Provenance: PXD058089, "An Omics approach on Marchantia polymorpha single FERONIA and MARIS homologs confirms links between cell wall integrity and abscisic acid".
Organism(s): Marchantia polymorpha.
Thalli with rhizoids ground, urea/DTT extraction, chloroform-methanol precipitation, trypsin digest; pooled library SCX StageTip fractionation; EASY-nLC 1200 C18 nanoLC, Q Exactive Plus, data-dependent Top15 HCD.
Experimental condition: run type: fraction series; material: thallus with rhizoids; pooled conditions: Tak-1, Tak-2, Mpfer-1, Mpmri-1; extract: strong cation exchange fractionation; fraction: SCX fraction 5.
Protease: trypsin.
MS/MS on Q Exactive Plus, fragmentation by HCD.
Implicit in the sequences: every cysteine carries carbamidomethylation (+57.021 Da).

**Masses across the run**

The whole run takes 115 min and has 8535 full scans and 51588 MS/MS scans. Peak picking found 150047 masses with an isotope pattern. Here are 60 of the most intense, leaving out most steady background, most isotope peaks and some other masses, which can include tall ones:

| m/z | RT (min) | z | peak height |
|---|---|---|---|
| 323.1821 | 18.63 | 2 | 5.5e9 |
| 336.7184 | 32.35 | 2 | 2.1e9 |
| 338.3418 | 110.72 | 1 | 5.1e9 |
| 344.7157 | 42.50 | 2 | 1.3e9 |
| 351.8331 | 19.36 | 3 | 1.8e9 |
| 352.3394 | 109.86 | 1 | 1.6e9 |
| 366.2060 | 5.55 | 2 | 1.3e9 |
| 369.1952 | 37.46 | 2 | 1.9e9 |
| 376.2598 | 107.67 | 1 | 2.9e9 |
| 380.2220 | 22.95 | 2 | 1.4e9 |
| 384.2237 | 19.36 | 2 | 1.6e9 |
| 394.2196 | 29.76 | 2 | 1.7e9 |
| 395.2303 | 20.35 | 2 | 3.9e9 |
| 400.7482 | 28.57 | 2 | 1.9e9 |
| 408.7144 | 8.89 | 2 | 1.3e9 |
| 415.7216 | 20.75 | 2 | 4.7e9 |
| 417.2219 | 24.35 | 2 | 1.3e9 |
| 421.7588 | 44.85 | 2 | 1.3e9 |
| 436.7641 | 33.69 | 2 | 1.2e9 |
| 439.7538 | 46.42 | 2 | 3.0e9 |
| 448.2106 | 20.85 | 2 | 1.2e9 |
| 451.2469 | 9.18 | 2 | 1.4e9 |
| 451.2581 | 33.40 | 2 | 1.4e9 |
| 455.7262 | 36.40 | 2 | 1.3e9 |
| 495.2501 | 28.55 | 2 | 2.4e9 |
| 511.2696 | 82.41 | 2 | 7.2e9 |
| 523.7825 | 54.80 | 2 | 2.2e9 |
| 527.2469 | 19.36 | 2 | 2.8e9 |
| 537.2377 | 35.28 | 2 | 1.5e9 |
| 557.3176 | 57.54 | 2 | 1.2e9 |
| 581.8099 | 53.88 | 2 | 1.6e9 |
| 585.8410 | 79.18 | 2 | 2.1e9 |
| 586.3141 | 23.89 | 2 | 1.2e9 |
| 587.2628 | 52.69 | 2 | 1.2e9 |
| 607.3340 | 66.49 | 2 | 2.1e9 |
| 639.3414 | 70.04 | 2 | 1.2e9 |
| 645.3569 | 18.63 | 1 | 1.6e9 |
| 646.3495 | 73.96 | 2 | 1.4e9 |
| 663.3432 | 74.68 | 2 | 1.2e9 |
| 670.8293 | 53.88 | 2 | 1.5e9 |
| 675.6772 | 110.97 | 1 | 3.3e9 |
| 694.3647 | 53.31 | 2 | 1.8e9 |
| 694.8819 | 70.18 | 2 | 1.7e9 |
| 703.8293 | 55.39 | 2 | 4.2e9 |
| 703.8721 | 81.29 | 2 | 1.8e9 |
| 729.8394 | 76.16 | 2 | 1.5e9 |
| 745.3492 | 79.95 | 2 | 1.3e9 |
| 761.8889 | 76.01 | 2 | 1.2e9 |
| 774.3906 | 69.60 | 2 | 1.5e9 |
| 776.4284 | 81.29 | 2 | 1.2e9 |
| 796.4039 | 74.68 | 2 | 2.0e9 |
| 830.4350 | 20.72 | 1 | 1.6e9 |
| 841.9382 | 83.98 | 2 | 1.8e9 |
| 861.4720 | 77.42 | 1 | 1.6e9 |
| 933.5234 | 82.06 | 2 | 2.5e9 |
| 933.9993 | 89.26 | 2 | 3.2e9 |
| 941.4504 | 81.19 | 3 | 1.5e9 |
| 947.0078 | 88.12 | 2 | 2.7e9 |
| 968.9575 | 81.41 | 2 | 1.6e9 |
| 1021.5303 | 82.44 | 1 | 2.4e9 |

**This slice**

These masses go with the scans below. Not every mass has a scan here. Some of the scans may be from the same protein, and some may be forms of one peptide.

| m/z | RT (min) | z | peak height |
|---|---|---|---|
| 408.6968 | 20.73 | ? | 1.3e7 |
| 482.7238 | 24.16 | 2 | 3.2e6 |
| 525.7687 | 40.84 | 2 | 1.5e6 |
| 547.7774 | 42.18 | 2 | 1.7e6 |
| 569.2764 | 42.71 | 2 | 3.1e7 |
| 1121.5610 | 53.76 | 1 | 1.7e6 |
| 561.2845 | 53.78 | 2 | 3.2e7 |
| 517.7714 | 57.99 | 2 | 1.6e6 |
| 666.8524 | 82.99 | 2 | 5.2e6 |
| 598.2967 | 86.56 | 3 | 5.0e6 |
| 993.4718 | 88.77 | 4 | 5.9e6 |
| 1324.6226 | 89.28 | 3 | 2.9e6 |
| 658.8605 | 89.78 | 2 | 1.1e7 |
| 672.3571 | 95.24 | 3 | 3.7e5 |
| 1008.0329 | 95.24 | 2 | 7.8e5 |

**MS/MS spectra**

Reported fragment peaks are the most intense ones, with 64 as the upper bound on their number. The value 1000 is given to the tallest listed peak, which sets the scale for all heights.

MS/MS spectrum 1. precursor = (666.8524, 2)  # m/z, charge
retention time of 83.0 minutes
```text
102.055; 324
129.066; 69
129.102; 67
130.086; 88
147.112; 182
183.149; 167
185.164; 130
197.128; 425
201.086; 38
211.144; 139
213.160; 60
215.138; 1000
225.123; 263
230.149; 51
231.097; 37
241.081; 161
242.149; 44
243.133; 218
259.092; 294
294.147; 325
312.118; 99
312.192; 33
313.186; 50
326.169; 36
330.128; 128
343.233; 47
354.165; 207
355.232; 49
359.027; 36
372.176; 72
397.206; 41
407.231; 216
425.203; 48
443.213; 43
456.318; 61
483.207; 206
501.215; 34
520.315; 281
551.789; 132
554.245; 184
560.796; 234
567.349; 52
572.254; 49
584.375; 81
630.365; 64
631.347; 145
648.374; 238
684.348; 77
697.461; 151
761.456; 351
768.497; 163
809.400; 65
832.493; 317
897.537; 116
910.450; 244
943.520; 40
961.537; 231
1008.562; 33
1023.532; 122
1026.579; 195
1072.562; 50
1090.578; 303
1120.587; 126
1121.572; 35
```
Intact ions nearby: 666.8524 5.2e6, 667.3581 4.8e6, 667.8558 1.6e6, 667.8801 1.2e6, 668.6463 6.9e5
Fragment assignments: 102.055 (a1), 129.102 (y1-H2O), 130.086 (y1-NH3), 147.112 (y1), 201.086 (int(EA)), 215.138 (a2), 225.123 (b2-H2O), 230.149 (y2-CH4SO), 231.097 (int(EE-CO)), 241.081 (int(EE-H2O)), 242.149 (int(LQ)), 243.133 (b2), 259.092 (int(EE)), 294.147 (y2), 312.118 (int(EEA-H2O)), 313.186 (int(ALQ)), 330.128 (int(EEA)), 343.233 (y3-CH4SO), 354.165 (b3-H2O), 355.232 (int(LQL)), 372.176 (b3), 407.231 (y3), 443.213 (int(IEEA)), 456.318 (y4-CH4SO), 483.207 (b4-H2O), 501.215 (b4), 520.315 (y4), 554.245 (b5-H2O), 572.254 (b5), 584.375 (y5-CH4SO), 631.347 (y5-NH3), 648.374 (y5), 697.461 (y6-CH4SO), 761.456 (y6), 768.497 (y7-CH4SO), 832.493 (y7), 897.537 (y8-CH4SO), 943.520 (y8-H2O), 961.537 (y8), 1026.579 (y9-CH4SO), 1072.562 (y9-H2O), 1090.578 (y9)
Interpretation: EIEEALQLLM[+15.9949]K
Posterior probability: 0.90
Other contenders: none found
Probably mixed in: VLPLTFDASLEK (2+), giving 213.160 (b2), 809.400 (y7), 910.450 (y8), 1023.532 (y9), 1120.587 (y10)

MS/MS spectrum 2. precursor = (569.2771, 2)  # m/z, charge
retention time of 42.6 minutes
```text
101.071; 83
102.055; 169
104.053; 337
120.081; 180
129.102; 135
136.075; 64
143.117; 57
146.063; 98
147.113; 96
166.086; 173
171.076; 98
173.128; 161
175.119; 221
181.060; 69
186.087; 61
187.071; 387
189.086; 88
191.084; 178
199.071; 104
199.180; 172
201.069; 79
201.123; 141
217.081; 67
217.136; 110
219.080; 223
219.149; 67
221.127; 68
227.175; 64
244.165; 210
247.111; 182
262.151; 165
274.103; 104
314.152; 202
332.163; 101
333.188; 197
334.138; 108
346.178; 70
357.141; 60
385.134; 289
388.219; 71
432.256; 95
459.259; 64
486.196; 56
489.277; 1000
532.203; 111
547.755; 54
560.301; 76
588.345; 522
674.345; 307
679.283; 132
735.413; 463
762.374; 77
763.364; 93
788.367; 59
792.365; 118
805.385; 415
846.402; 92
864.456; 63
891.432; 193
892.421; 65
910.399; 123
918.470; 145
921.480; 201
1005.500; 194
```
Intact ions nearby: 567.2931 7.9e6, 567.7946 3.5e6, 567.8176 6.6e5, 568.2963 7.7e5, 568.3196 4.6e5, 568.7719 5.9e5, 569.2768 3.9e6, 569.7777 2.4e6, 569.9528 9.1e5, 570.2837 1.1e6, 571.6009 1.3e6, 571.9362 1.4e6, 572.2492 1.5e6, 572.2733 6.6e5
Fragment assignments: 102.055 (a1), 120.081 (imm(F)), 175.119 (y1), 187.071 (int(GE)), 189.086 (a2), 199.071 (b2-H2O), 217.081 (b2), 274.103 (b3), 333.188 (y3), 334.138 (int(GEF)), 385.134 (b4-H2O), 432.256 (y4), 489.277 (y5), 532.203 (b5-H2O), 588.345 (y6), 735.413 (y7), 864.456 (y8), 921.480 (y9)
Interpretation: ESGEFVGVSAR
Posterior probability: 0.90
Other contenders: none found
Probably mixed in: MSIMNTAGSPK (2+), giving 147.113 (y1), 219.080 (b2), 244.165 (y2), 332.163 (b3), 388.219 (y4), 560.301 (y6), 674.345 (y7), 805.385 (y8), 918.470 (y9), 1005.500 (y10)

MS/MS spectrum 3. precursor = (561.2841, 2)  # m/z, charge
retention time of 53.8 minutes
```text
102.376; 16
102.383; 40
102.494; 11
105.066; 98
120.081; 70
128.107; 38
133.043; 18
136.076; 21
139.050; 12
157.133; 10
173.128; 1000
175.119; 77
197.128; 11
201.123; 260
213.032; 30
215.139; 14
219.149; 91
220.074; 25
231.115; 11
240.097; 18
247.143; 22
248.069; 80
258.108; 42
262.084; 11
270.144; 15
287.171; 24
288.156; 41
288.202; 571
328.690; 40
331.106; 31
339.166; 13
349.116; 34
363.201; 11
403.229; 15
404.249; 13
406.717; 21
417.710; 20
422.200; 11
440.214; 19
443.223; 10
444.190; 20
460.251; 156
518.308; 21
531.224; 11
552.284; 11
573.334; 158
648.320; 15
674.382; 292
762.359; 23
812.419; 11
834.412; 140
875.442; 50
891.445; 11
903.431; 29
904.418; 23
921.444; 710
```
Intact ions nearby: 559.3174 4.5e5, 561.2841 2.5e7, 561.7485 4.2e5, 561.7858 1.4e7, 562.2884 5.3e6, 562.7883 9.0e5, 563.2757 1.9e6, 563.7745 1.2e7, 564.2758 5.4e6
Fragment assignments: 133.043 (imm(C(cam))), 173.128 (a2), 175.119 (y1), 197.128 (int(TI-H2O)), 201.123 (b2), 215.139 (int(TI)), 220.074 (int(SC-CO)), 248.069 (int(SC)), 262.084 (int(CT)), 270.144 (b3-H2O), 287.171 (y5++), 288.156 (b3), 288.202 (y2), 328.690 (y6-H2O++), 331.106 (int(SCT-H2O)), 349.116 (int(SCT)), 403.229 (y3), 417.710 (y7++), 443.223 (y4-NH3), 460.251 (y4), 531.224 (b5-H2O), 552.284 (parent-H2O++), 573.334 (y5), 674.382 (y6), 834.412 (y7), 903.431 (y8-H2O), 904.418 (y8-NH3), 921.444 (y8)
Interpretation: SISCTIGDIR
Posterior probability: 0.99
Other contenders: none found
Probably mixed in: FVLNEDGTVK (2+), giving 247.143 (b2), 404.249 (y4), 648.320 (y6), 762.359 (y7), 875.442 (y8)

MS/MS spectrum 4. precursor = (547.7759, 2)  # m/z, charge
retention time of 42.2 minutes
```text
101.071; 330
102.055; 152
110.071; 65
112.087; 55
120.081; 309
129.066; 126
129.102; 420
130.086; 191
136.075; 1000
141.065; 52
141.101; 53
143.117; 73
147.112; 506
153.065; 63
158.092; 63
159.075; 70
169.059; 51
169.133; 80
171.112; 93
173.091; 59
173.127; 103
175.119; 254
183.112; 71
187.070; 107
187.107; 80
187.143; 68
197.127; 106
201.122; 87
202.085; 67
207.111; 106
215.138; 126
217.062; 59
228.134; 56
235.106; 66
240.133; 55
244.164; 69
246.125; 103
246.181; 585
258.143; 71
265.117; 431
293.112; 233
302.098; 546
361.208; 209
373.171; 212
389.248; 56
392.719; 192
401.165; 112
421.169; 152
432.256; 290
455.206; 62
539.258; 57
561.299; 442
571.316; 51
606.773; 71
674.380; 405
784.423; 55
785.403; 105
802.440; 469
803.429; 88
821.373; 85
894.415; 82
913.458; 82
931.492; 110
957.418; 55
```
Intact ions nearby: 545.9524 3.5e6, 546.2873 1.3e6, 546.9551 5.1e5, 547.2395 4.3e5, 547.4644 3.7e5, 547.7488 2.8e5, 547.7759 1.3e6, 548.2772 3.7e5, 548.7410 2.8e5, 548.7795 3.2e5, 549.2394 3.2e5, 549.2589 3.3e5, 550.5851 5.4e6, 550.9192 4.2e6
Fragment assignments: 101.071 (imm(Q)), 102.055 (imm(E)), 112.087 (imm(R-NH3)), 136.075 (imm(Y)), 158.092 (y1-NH3), 159.075 (int(EG-CO)), 169.059 (int(EG-H2O)), 173.127 (int(SL-CO)), 175.119 (y1), 183.112 (int(SL-H2O)), 187.070 (int(EG)), 201.122 (int(SL)), 240.133 (int(GSL-H2O)), 258.143 (int(GSL)), 265.117 (a2), 293.112 (b2), 392.719 (y7-H2O++), 421.169 (b3), 432.256 (y4), 539.258 (parent-NH3++), 561.299 (y5), 674.380 (y6), 784.423 (y7-H2O), 802.440 (y7)
Interpretation: YEQIEGSLR
Posterior probability: 0.99
Other contenders: none found

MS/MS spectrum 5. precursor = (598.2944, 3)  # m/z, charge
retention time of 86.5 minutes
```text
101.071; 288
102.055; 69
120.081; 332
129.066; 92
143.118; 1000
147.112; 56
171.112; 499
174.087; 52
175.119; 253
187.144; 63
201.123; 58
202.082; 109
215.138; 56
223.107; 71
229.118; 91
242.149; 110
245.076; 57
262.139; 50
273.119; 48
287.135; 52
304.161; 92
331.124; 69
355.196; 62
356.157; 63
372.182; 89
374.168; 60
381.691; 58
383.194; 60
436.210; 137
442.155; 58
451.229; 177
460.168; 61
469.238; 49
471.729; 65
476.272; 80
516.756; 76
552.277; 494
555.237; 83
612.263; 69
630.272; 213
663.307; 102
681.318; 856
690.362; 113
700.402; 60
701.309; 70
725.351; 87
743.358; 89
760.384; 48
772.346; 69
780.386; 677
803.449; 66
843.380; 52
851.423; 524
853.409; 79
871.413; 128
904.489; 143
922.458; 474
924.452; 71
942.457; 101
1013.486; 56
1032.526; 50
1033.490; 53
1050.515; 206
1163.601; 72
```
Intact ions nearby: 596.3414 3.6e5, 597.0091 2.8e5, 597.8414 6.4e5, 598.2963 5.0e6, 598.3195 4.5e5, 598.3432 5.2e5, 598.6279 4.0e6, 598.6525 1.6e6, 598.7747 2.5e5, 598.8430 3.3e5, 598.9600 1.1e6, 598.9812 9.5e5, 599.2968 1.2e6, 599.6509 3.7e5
Fragment assignments: 101.071 (imm(Q)), 102.055 (imm(E)), 120.081 (imm(F)), 143.118 (a2), 171.112 (b2), 175.119 (y1), 201.123 (int(VE-CO)), 229.118 (int(VE)), 242.149 (int(LQ)), 245.076 (int(DE)), 287.135 (y2-NH3), 304.161 (y2), 331.124 (int(GGTD)), 381.691 (y6-H2O++), 451.229 (y3), 516.756 (y9-H2O++), 552.277 (y4), 612.263 (b7-H2O), 630.272 (b7), 663.307 (y5-H2O), 681.318 (y5), 725.351 (b8-H2O), 743.358 (b8), 780.386 (y6), 851.423 (y7), 853.409 (b9-H2O), 871.413 (b9), 922.458 (y8), 942.457 (b10), 1013.486 (b11), 1033.490 (y9-NH3), 1050.515 (y9), 1163.601 (y10)
Interpretation: AVGGTDELQAAVETFER
Posterior probability: 0.99
Other contenders: none found
Probably mixed in: NSATIQFQTLDVTLDK (3+), giving 147.112 (y1), 202.082 (b2), 262.139 (y2), 273.119 (b3), 374.168 (b4), 476.272 (y4), 690.362 (y6), 803.449 (y7)

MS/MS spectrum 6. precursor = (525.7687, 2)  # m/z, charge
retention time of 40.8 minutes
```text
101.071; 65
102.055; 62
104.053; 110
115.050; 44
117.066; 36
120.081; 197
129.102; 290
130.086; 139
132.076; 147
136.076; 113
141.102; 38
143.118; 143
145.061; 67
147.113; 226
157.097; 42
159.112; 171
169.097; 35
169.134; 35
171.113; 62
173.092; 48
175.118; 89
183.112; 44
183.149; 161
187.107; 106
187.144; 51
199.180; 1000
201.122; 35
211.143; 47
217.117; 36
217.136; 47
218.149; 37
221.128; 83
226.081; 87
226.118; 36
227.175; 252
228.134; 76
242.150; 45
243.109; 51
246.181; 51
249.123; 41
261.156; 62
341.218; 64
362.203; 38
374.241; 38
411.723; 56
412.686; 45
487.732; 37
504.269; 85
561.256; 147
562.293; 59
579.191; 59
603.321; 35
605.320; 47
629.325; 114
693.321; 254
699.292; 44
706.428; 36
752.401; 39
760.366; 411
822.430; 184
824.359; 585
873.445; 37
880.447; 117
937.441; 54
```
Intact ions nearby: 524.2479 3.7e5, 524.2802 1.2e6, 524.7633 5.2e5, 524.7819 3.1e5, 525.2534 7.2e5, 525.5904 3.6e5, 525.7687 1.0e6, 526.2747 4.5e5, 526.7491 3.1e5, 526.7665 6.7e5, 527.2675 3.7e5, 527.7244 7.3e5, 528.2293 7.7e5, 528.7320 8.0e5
Fragment assignments: 102.055 (imm(E)), 104.053 (imm(M)), 129.102 (y1-H2O), 130.086 (y1-NH3), 147.113 (y1), 199.180 (a2), 227.175 (b2), 246.181 (y2), 412.686 (y7++), 629.325 (y6-CH4SO), 693.321 (y6), 760.366 (y7-CH4SO), 824.359 (y7), 873.445 (y8-CH4SO), 937.441 (y8)
Interpretation: LIMGM[+15.9949]NEVK
Posterior probability: 0.98
Other contenders: none found

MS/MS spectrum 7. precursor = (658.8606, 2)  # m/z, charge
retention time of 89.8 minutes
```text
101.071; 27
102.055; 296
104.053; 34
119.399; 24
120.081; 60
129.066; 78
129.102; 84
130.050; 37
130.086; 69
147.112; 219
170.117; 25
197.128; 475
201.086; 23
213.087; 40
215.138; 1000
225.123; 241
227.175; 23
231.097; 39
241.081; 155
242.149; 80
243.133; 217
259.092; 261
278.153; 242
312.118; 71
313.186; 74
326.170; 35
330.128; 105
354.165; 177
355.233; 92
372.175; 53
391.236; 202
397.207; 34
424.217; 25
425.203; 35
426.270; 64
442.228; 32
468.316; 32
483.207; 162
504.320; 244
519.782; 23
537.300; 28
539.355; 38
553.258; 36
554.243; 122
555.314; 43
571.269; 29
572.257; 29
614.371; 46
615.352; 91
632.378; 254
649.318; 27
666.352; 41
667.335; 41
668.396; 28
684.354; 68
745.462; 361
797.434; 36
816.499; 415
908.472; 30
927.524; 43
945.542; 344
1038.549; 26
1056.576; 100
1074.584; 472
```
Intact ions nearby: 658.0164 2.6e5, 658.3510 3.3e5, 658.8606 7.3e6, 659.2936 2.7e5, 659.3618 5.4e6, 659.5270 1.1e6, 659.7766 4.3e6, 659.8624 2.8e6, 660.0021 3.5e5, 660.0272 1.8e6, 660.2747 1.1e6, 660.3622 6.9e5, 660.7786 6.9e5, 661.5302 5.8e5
Against scan 1, the neutral mass is about 15.98 Da lighter. Shared peaks include scan 1's b2, b3, b5 and y1. Shifted by that mass: that scan's y4 to 504.320, y5 to 632.378, y6 to 745.462, y7 to 816.499, y8 to 945.542.
Fragment assignments: 101.071 (imm(Q)), 102.055 (a1), 104.053 (imm(M)), 129.102 (y1-H2O), 130.086 (y1-NH3), 147.112 (y1), 201.086 (int(EA)), 215.138 (a2), 225.123 (b2-H2O), 227.175 (int(LL)), 231.097 (int(EE-CO)), 241.081 (int(EE-H2O)), 242.149 (int(LQ)), 243.133 (b2), 259.092 (int(EE)), 278.153 (y2), 312.118 (int(EEA-H2O)), 313.186 (int(ALQ)), 330.128 (int(EEA)), 354.165 (b3-H2O), 355.233 (int(LQL)), 372.175 (b3), 391.236 (y3), 426.270 (int(ALQL)), 442.228 (int(EALQ)), 468.316 (int(LQLL)), 483.207 (b4-H2O), 504.320 (y4), 554.243 (b5-H2O), 572.257 (b5), 615.352 (y5-NH3), 632.378 (y5), 745.462 (y6), 816.499 (y7), 908.472 (b8-H2O), 927.524 (y8-H2O), 945.542 (y8), 1056.576 (y9-H2O), 1074.584 (y9)
Interpretation: EIEEALQLLMK
Posterior probability: 0.99
Other contenders: none found

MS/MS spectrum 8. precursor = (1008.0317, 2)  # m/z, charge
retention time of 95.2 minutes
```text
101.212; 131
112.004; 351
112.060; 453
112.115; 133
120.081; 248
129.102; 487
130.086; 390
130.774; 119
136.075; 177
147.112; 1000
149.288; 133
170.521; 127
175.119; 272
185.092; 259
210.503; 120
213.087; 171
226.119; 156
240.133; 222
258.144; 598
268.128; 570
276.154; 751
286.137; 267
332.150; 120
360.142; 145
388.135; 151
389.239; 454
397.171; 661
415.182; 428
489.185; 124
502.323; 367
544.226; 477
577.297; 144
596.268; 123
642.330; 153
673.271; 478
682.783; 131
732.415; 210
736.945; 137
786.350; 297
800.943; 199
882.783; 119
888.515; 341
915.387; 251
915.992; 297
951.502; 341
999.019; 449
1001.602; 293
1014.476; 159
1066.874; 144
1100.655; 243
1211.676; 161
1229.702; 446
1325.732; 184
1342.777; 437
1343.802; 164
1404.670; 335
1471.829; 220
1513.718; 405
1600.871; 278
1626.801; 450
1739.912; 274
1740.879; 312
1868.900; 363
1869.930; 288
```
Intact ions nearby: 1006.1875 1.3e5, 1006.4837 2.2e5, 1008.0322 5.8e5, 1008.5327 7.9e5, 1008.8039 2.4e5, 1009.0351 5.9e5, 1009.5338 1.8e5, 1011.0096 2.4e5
Fragment assignments: 129.102 (y1-H2O), 130.086 (y1-NH3), 147.112 (y1), 185.092 (b2), 258.144 (a3), 268.128 (b3-H2O), 276.154 (y2), 286.137 (b3), 360.142 (int(TEE)), 388.135 (int(EEE)), 389.239 (y3), 397.171 (b4-H2O), 415.182 (b4), 489.185 (int(TEEE)), 502.323 (y4), 544.226 (b5), 642.330 (b11++), 673.271 (b6), 732.415 (y6), 786.350 (b7), 800.943 (y13++), 888.515 (y7), 915.387 (b8), 915.992 (y15++), 951.502 (y16++), 999.019 (parent-H2O++), 1001.602 (y8), 1014.476 (b9), 1100.655 (y9), 1211.676 (y10-H2O), 1229.702 (y10), 1342.777 (y11), 1471.829 (y12), 1513.718 (b13), 1600.871 (y13), 1626.801 (b14), 1739.912 (b15)
Interpretation: [+42.0106]-AATEEELEVLRTELLEK
Posterior probability: 0.99
Other contenders: none found

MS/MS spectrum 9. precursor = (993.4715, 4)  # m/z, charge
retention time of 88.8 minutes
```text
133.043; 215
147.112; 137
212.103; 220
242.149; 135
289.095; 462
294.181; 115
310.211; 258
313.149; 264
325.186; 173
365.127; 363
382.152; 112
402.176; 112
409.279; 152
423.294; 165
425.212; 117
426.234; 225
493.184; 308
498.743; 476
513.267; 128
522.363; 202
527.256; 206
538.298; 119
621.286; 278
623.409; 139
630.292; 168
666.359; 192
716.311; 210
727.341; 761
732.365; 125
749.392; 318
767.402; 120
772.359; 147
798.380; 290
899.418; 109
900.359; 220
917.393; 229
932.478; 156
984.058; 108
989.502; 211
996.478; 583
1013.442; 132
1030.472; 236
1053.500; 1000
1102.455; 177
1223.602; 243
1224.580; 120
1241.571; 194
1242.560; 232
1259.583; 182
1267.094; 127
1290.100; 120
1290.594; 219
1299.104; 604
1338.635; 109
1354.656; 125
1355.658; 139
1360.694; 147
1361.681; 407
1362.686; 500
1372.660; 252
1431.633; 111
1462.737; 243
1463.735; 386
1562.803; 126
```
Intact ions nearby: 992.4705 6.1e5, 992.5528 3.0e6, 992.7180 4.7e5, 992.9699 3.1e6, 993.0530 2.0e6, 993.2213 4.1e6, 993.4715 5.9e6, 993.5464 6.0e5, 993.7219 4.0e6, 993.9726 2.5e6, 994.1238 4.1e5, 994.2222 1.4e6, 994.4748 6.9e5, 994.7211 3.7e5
Fragment assignments: 133.043 (imm(C(cam))), 147.112 (y1), 212.103 (int(PN)), 242.149 (int(LQ)), 289.095 (int(CQ)), 294.181 (y2), 313.149 (int(PSGA)), 325.186 (int(GLGP)), 365.127 (b3), 425.212 (int(PNNV)), 426.234 (int(PSGAL)), 493.184 (b4), 498.743 (y9++), 513.267 (int(PSGALS)), 527.256 (y10++), 538.298 (int(PNNVL)), 666.359 (int(PNNVLQ)), 727.341 (y6), 798.380 (y7), 899.418 (y8), 900.359 (b8-NH3), 917.393 (b8), 932.478 (y9-CH4SO), 989.502 (y10-CH4SO), 996.478 (y9), 1013.442 (b9-NH3), 1030.472 (b9), 1053.500 (y10), 1223.602 (y12), 1241.571 (b11-H2O), 1242.560 (b11-NH3), 1259.583 (b11), 1267.094 (y26-CH4SO++), 1290.100 (y26-H2O++), 1290.594 (y26-NH3++), 1299.104 (y26++), 1354.656 (b12-H2O), 1355.658 (b12-H2O isotope), 1372.660 (b12)
Interpretation: GFCQPNNVLQTLPSGALSCVNTDGTNGLGPTAGTM[+15.9949]QFK isolated at M+2
Posterior probability: 0.50
Other contenders: GFCQPNNVLQTLPSGALSCVNTDGTN[+0.9840]GLGPTAGTM[+15.9949]QFK isolated at M+1 0.35
The extra dalton could be deamidation or an isotope peak.

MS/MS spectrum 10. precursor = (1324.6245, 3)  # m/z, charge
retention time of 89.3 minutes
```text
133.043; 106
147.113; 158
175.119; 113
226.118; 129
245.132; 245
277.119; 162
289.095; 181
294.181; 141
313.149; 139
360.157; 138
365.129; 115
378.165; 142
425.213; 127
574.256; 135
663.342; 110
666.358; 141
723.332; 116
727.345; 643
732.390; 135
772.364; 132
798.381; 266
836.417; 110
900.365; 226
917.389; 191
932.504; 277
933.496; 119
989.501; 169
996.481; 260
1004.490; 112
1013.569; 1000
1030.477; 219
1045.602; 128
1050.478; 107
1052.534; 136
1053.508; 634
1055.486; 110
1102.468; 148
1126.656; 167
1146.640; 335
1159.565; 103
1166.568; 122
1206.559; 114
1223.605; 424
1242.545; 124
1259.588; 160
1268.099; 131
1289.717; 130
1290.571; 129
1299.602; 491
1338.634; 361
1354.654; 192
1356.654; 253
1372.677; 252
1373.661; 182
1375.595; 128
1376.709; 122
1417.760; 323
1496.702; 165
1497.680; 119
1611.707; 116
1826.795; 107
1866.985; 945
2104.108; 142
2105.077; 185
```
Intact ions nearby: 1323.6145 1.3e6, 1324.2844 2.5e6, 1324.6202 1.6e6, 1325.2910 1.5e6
Fragment assignments: 133.043 (imm(C(cam))), 147.113 (y1), 226.118 (int(QP)), 289.095 (int(CQ)), 294.181 (y2), 313.149 (int(PSGA)), 365.129 (b3), 425.213 (int(PNNV)), 663.342 (y6-CH4SO), 666.358 (int(PNNVLQ)), 727.345 (y6), 798.381 (y7), 900.365 (b8-NH3), 917.389 (b8), 989.501 (y10-CH4SO), 996.481 (y9), 1030.477 (b9), 1053.508 (y10), 1166.568 (y11), 1206.559 (y12-NH3), 1223.605 (y12), 1242.545 (b11-NH3), 1259.588 (b11), 1290.571 (y26-H2O++), 1299.602 (y26++), 1338.634 (y13), 1354.654 (b12-H2O), 1372.677 (b12), 1496.702 (y15), 1611.707 (y16), 1826.795 (y18)
Interpretation: GFCQPNNVLQTLPSGALSCVNTDGTN[+0.9840]GLGPTAGTM[+15.9949]QFK isolated at M+2
Posterior probability: 0.90
Other contenders: none found

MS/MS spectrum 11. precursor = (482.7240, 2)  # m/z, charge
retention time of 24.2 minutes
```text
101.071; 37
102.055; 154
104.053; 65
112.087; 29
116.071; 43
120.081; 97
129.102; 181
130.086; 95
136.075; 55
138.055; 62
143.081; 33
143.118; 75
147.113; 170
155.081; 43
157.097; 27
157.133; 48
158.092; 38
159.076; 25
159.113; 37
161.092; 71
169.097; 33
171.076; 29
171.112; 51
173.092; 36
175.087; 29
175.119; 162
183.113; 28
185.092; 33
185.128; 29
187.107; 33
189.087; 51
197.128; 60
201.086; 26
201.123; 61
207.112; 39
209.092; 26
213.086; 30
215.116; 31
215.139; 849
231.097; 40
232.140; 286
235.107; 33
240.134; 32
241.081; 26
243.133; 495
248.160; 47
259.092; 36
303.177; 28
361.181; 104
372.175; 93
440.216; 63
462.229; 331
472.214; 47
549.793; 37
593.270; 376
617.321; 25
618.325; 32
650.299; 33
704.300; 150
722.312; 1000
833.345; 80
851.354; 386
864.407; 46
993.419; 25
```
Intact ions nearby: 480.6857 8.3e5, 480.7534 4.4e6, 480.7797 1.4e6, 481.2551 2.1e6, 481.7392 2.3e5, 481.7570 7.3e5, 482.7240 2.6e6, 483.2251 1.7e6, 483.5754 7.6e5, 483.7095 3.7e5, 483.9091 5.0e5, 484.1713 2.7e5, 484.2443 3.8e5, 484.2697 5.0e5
Fragment assignments: 102.055 (imm(E)), 104.053 (imm(M)), 112.087 (imm(R-NH3)), 158.092 (y1-NH3), 175.119 (y1), 213.086 (int(TE-H2O)), 215.116 (y2-NH3), 215.139 (a2), 231.097 (int(TE)), 232.140 (y2), 241.081 (int(EE-H2O)), 243.133 (b2), 259.092 (int(EE)), 361.181 (y3), 372.175 (b3), 462.229 (y4), 593.270 (y5), 704.300 (y6-H2O), 722.312 (y6), 833.345 (y7-H2O), 851.354 (y7)
Interpretation: LEEMTEGR
Posterior probability: 0.99
Other contenders: none found

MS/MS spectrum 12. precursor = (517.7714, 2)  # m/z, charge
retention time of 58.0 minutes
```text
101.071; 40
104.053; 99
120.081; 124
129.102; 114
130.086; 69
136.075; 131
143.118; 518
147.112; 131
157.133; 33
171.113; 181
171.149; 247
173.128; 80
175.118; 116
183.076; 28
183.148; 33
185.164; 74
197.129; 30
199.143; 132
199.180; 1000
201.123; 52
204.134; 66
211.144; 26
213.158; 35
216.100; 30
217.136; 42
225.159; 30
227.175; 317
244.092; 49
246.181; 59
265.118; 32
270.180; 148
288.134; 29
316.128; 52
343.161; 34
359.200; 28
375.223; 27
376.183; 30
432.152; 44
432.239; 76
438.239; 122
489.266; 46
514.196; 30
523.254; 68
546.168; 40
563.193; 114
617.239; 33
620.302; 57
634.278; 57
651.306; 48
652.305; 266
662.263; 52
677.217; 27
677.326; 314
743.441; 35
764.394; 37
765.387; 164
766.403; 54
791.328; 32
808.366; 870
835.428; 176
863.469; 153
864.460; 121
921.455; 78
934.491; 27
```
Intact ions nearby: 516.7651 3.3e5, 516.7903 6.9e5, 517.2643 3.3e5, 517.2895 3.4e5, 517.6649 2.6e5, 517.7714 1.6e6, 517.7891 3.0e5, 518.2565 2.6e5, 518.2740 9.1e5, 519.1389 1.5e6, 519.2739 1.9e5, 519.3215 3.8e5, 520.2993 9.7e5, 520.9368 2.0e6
Against scan 6, the neutral mass is about 15.99 Da lighter. Shared peaks include scan 6's b2, y1 and y2. Shifted by that mass: that scan's y6 to 677.326, y7 to 808.366, y8 to 921.455.
Fragment assignments: 104.053 (imm(M)), 129.102 (y1-H2O), 130.086 (y1-NH3), 147.112 (y1), 199.180 (a2), 227.175 (b2), 244.092 (int(NE)), 246.181 (y2), 343.161 (int(NEV)), 375.223 (y3), 432.152 (int(GMNE)), 489.266 (y4), 620.302 (y5), 677.326 (y6), 808.366 (y7), 921.455 (y8)
Interpretation: LIMGMNEVK
Posterior probability: 0.99
Other contenders: none found
Probably mixed in: VVALQFGDGK (2+), giving 199.143 (b2), 204.134 (y2), 270.180 (b3), 376.183 (y4), 651.306 (y6), 764.394 (y7), 835.428 (y8), 934.491 (y9)

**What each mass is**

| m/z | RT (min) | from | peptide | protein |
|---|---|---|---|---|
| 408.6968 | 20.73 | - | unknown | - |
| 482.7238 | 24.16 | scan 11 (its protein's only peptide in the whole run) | LEEMTEGR | BZIP domain-containing protein (A0A176VIX9) (rests on one peptide) |
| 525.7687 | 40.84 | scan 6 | LIMGM[+15.9949]NEVK | Uncharacterized protein (A0AAF6B699) |
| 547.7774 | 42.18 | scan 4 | YEQIEGSLR | PA domain-containing protein (A0AAF6ANU0) |
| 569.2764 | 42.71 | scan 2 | ESGEFVGVSAR | PA domain-containing protein (A0AAF6ANU0) |
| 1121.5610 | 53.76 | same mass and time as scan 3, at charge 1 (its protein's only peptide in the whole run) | SISCTIGDIR | Thaumatin-like protein (A0A176WB50) (rests on one peptide) |
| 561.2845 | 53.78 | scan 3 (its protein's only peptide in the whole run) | SISCTIGDIR | Thaumatin-like protein (A0A176WB50) (rests on one peptide) |
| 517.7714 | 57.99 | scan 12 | LIMGMNEVK | Uncharacterized protein (A0AAF6B699) |
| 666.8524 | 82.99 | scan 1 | EIEEALQLLM[+15.9949]K | glycine--tRNA ligase (A0A176WKK4) |
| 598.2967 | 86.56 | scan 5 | AVGGTDELQAAVETFER | Uncharacterized protein (A0AAF6B699) |
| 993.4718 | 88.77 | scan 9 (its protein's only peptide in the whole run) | GFCQPNNVLQTLPSGALSCVNTDGTNGLGPTAGTM[+15.9949]QFK isolated at M+2 (uncertain) | Thaumatin-like protein (A0A176WB50) (rests on one peptide) |
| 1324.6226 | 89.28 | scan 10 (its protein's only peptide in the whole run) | GFCQPNNVLQTLPSGALSCVNTDGTN[+0.9840]GLGPTAGTM[+15.9949]QFK isolated at M+2 | Thaumatin-like protein (A0A176WB50) (rests on one peptide) |
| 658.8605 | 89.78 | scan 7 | EIEEALQLLMK | glycine--tRNA ligase (A0A176WKK4) |
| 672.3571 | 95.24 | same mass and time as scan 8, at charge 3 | [+42.0106]-AATEEELEVLRTELLEK | glycine--tRNA ligase (A0A176WKK4) |
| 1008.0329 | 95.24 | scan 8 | [+42.0106]-AATEEELEVLRTELLEK | glycine--tRNA ligase (A0A176WKK4) |

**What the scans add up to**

- Scans 1, 7 and 8: 2 peptides of glycine--tRNA ligase (AXG93_2852s1130, A0A176WKK4). These scans cover residues 2-18 and 41-51 of its 696 residues.
- Scans 2 and 4: 2 peptides of PA domain-containing protein (Mp_1g10920, A0AAF6ANU0). These scans cover residues 65-75 and 547-555 of its 555 residues.
- Scans 3, 9 and 10: 2 peptides of Thaumatin-like protein (AXG93_3102s1530, A0A176WB50). These scans cover residues 116-163 of its 195 residues.
- Scans 5, 6 and 12: 2 peptides of Uncharacterized protein (Mp_4g04330, A0AAF6B699). These scans cover residues 8-16 and 40-56 of its 68 residues.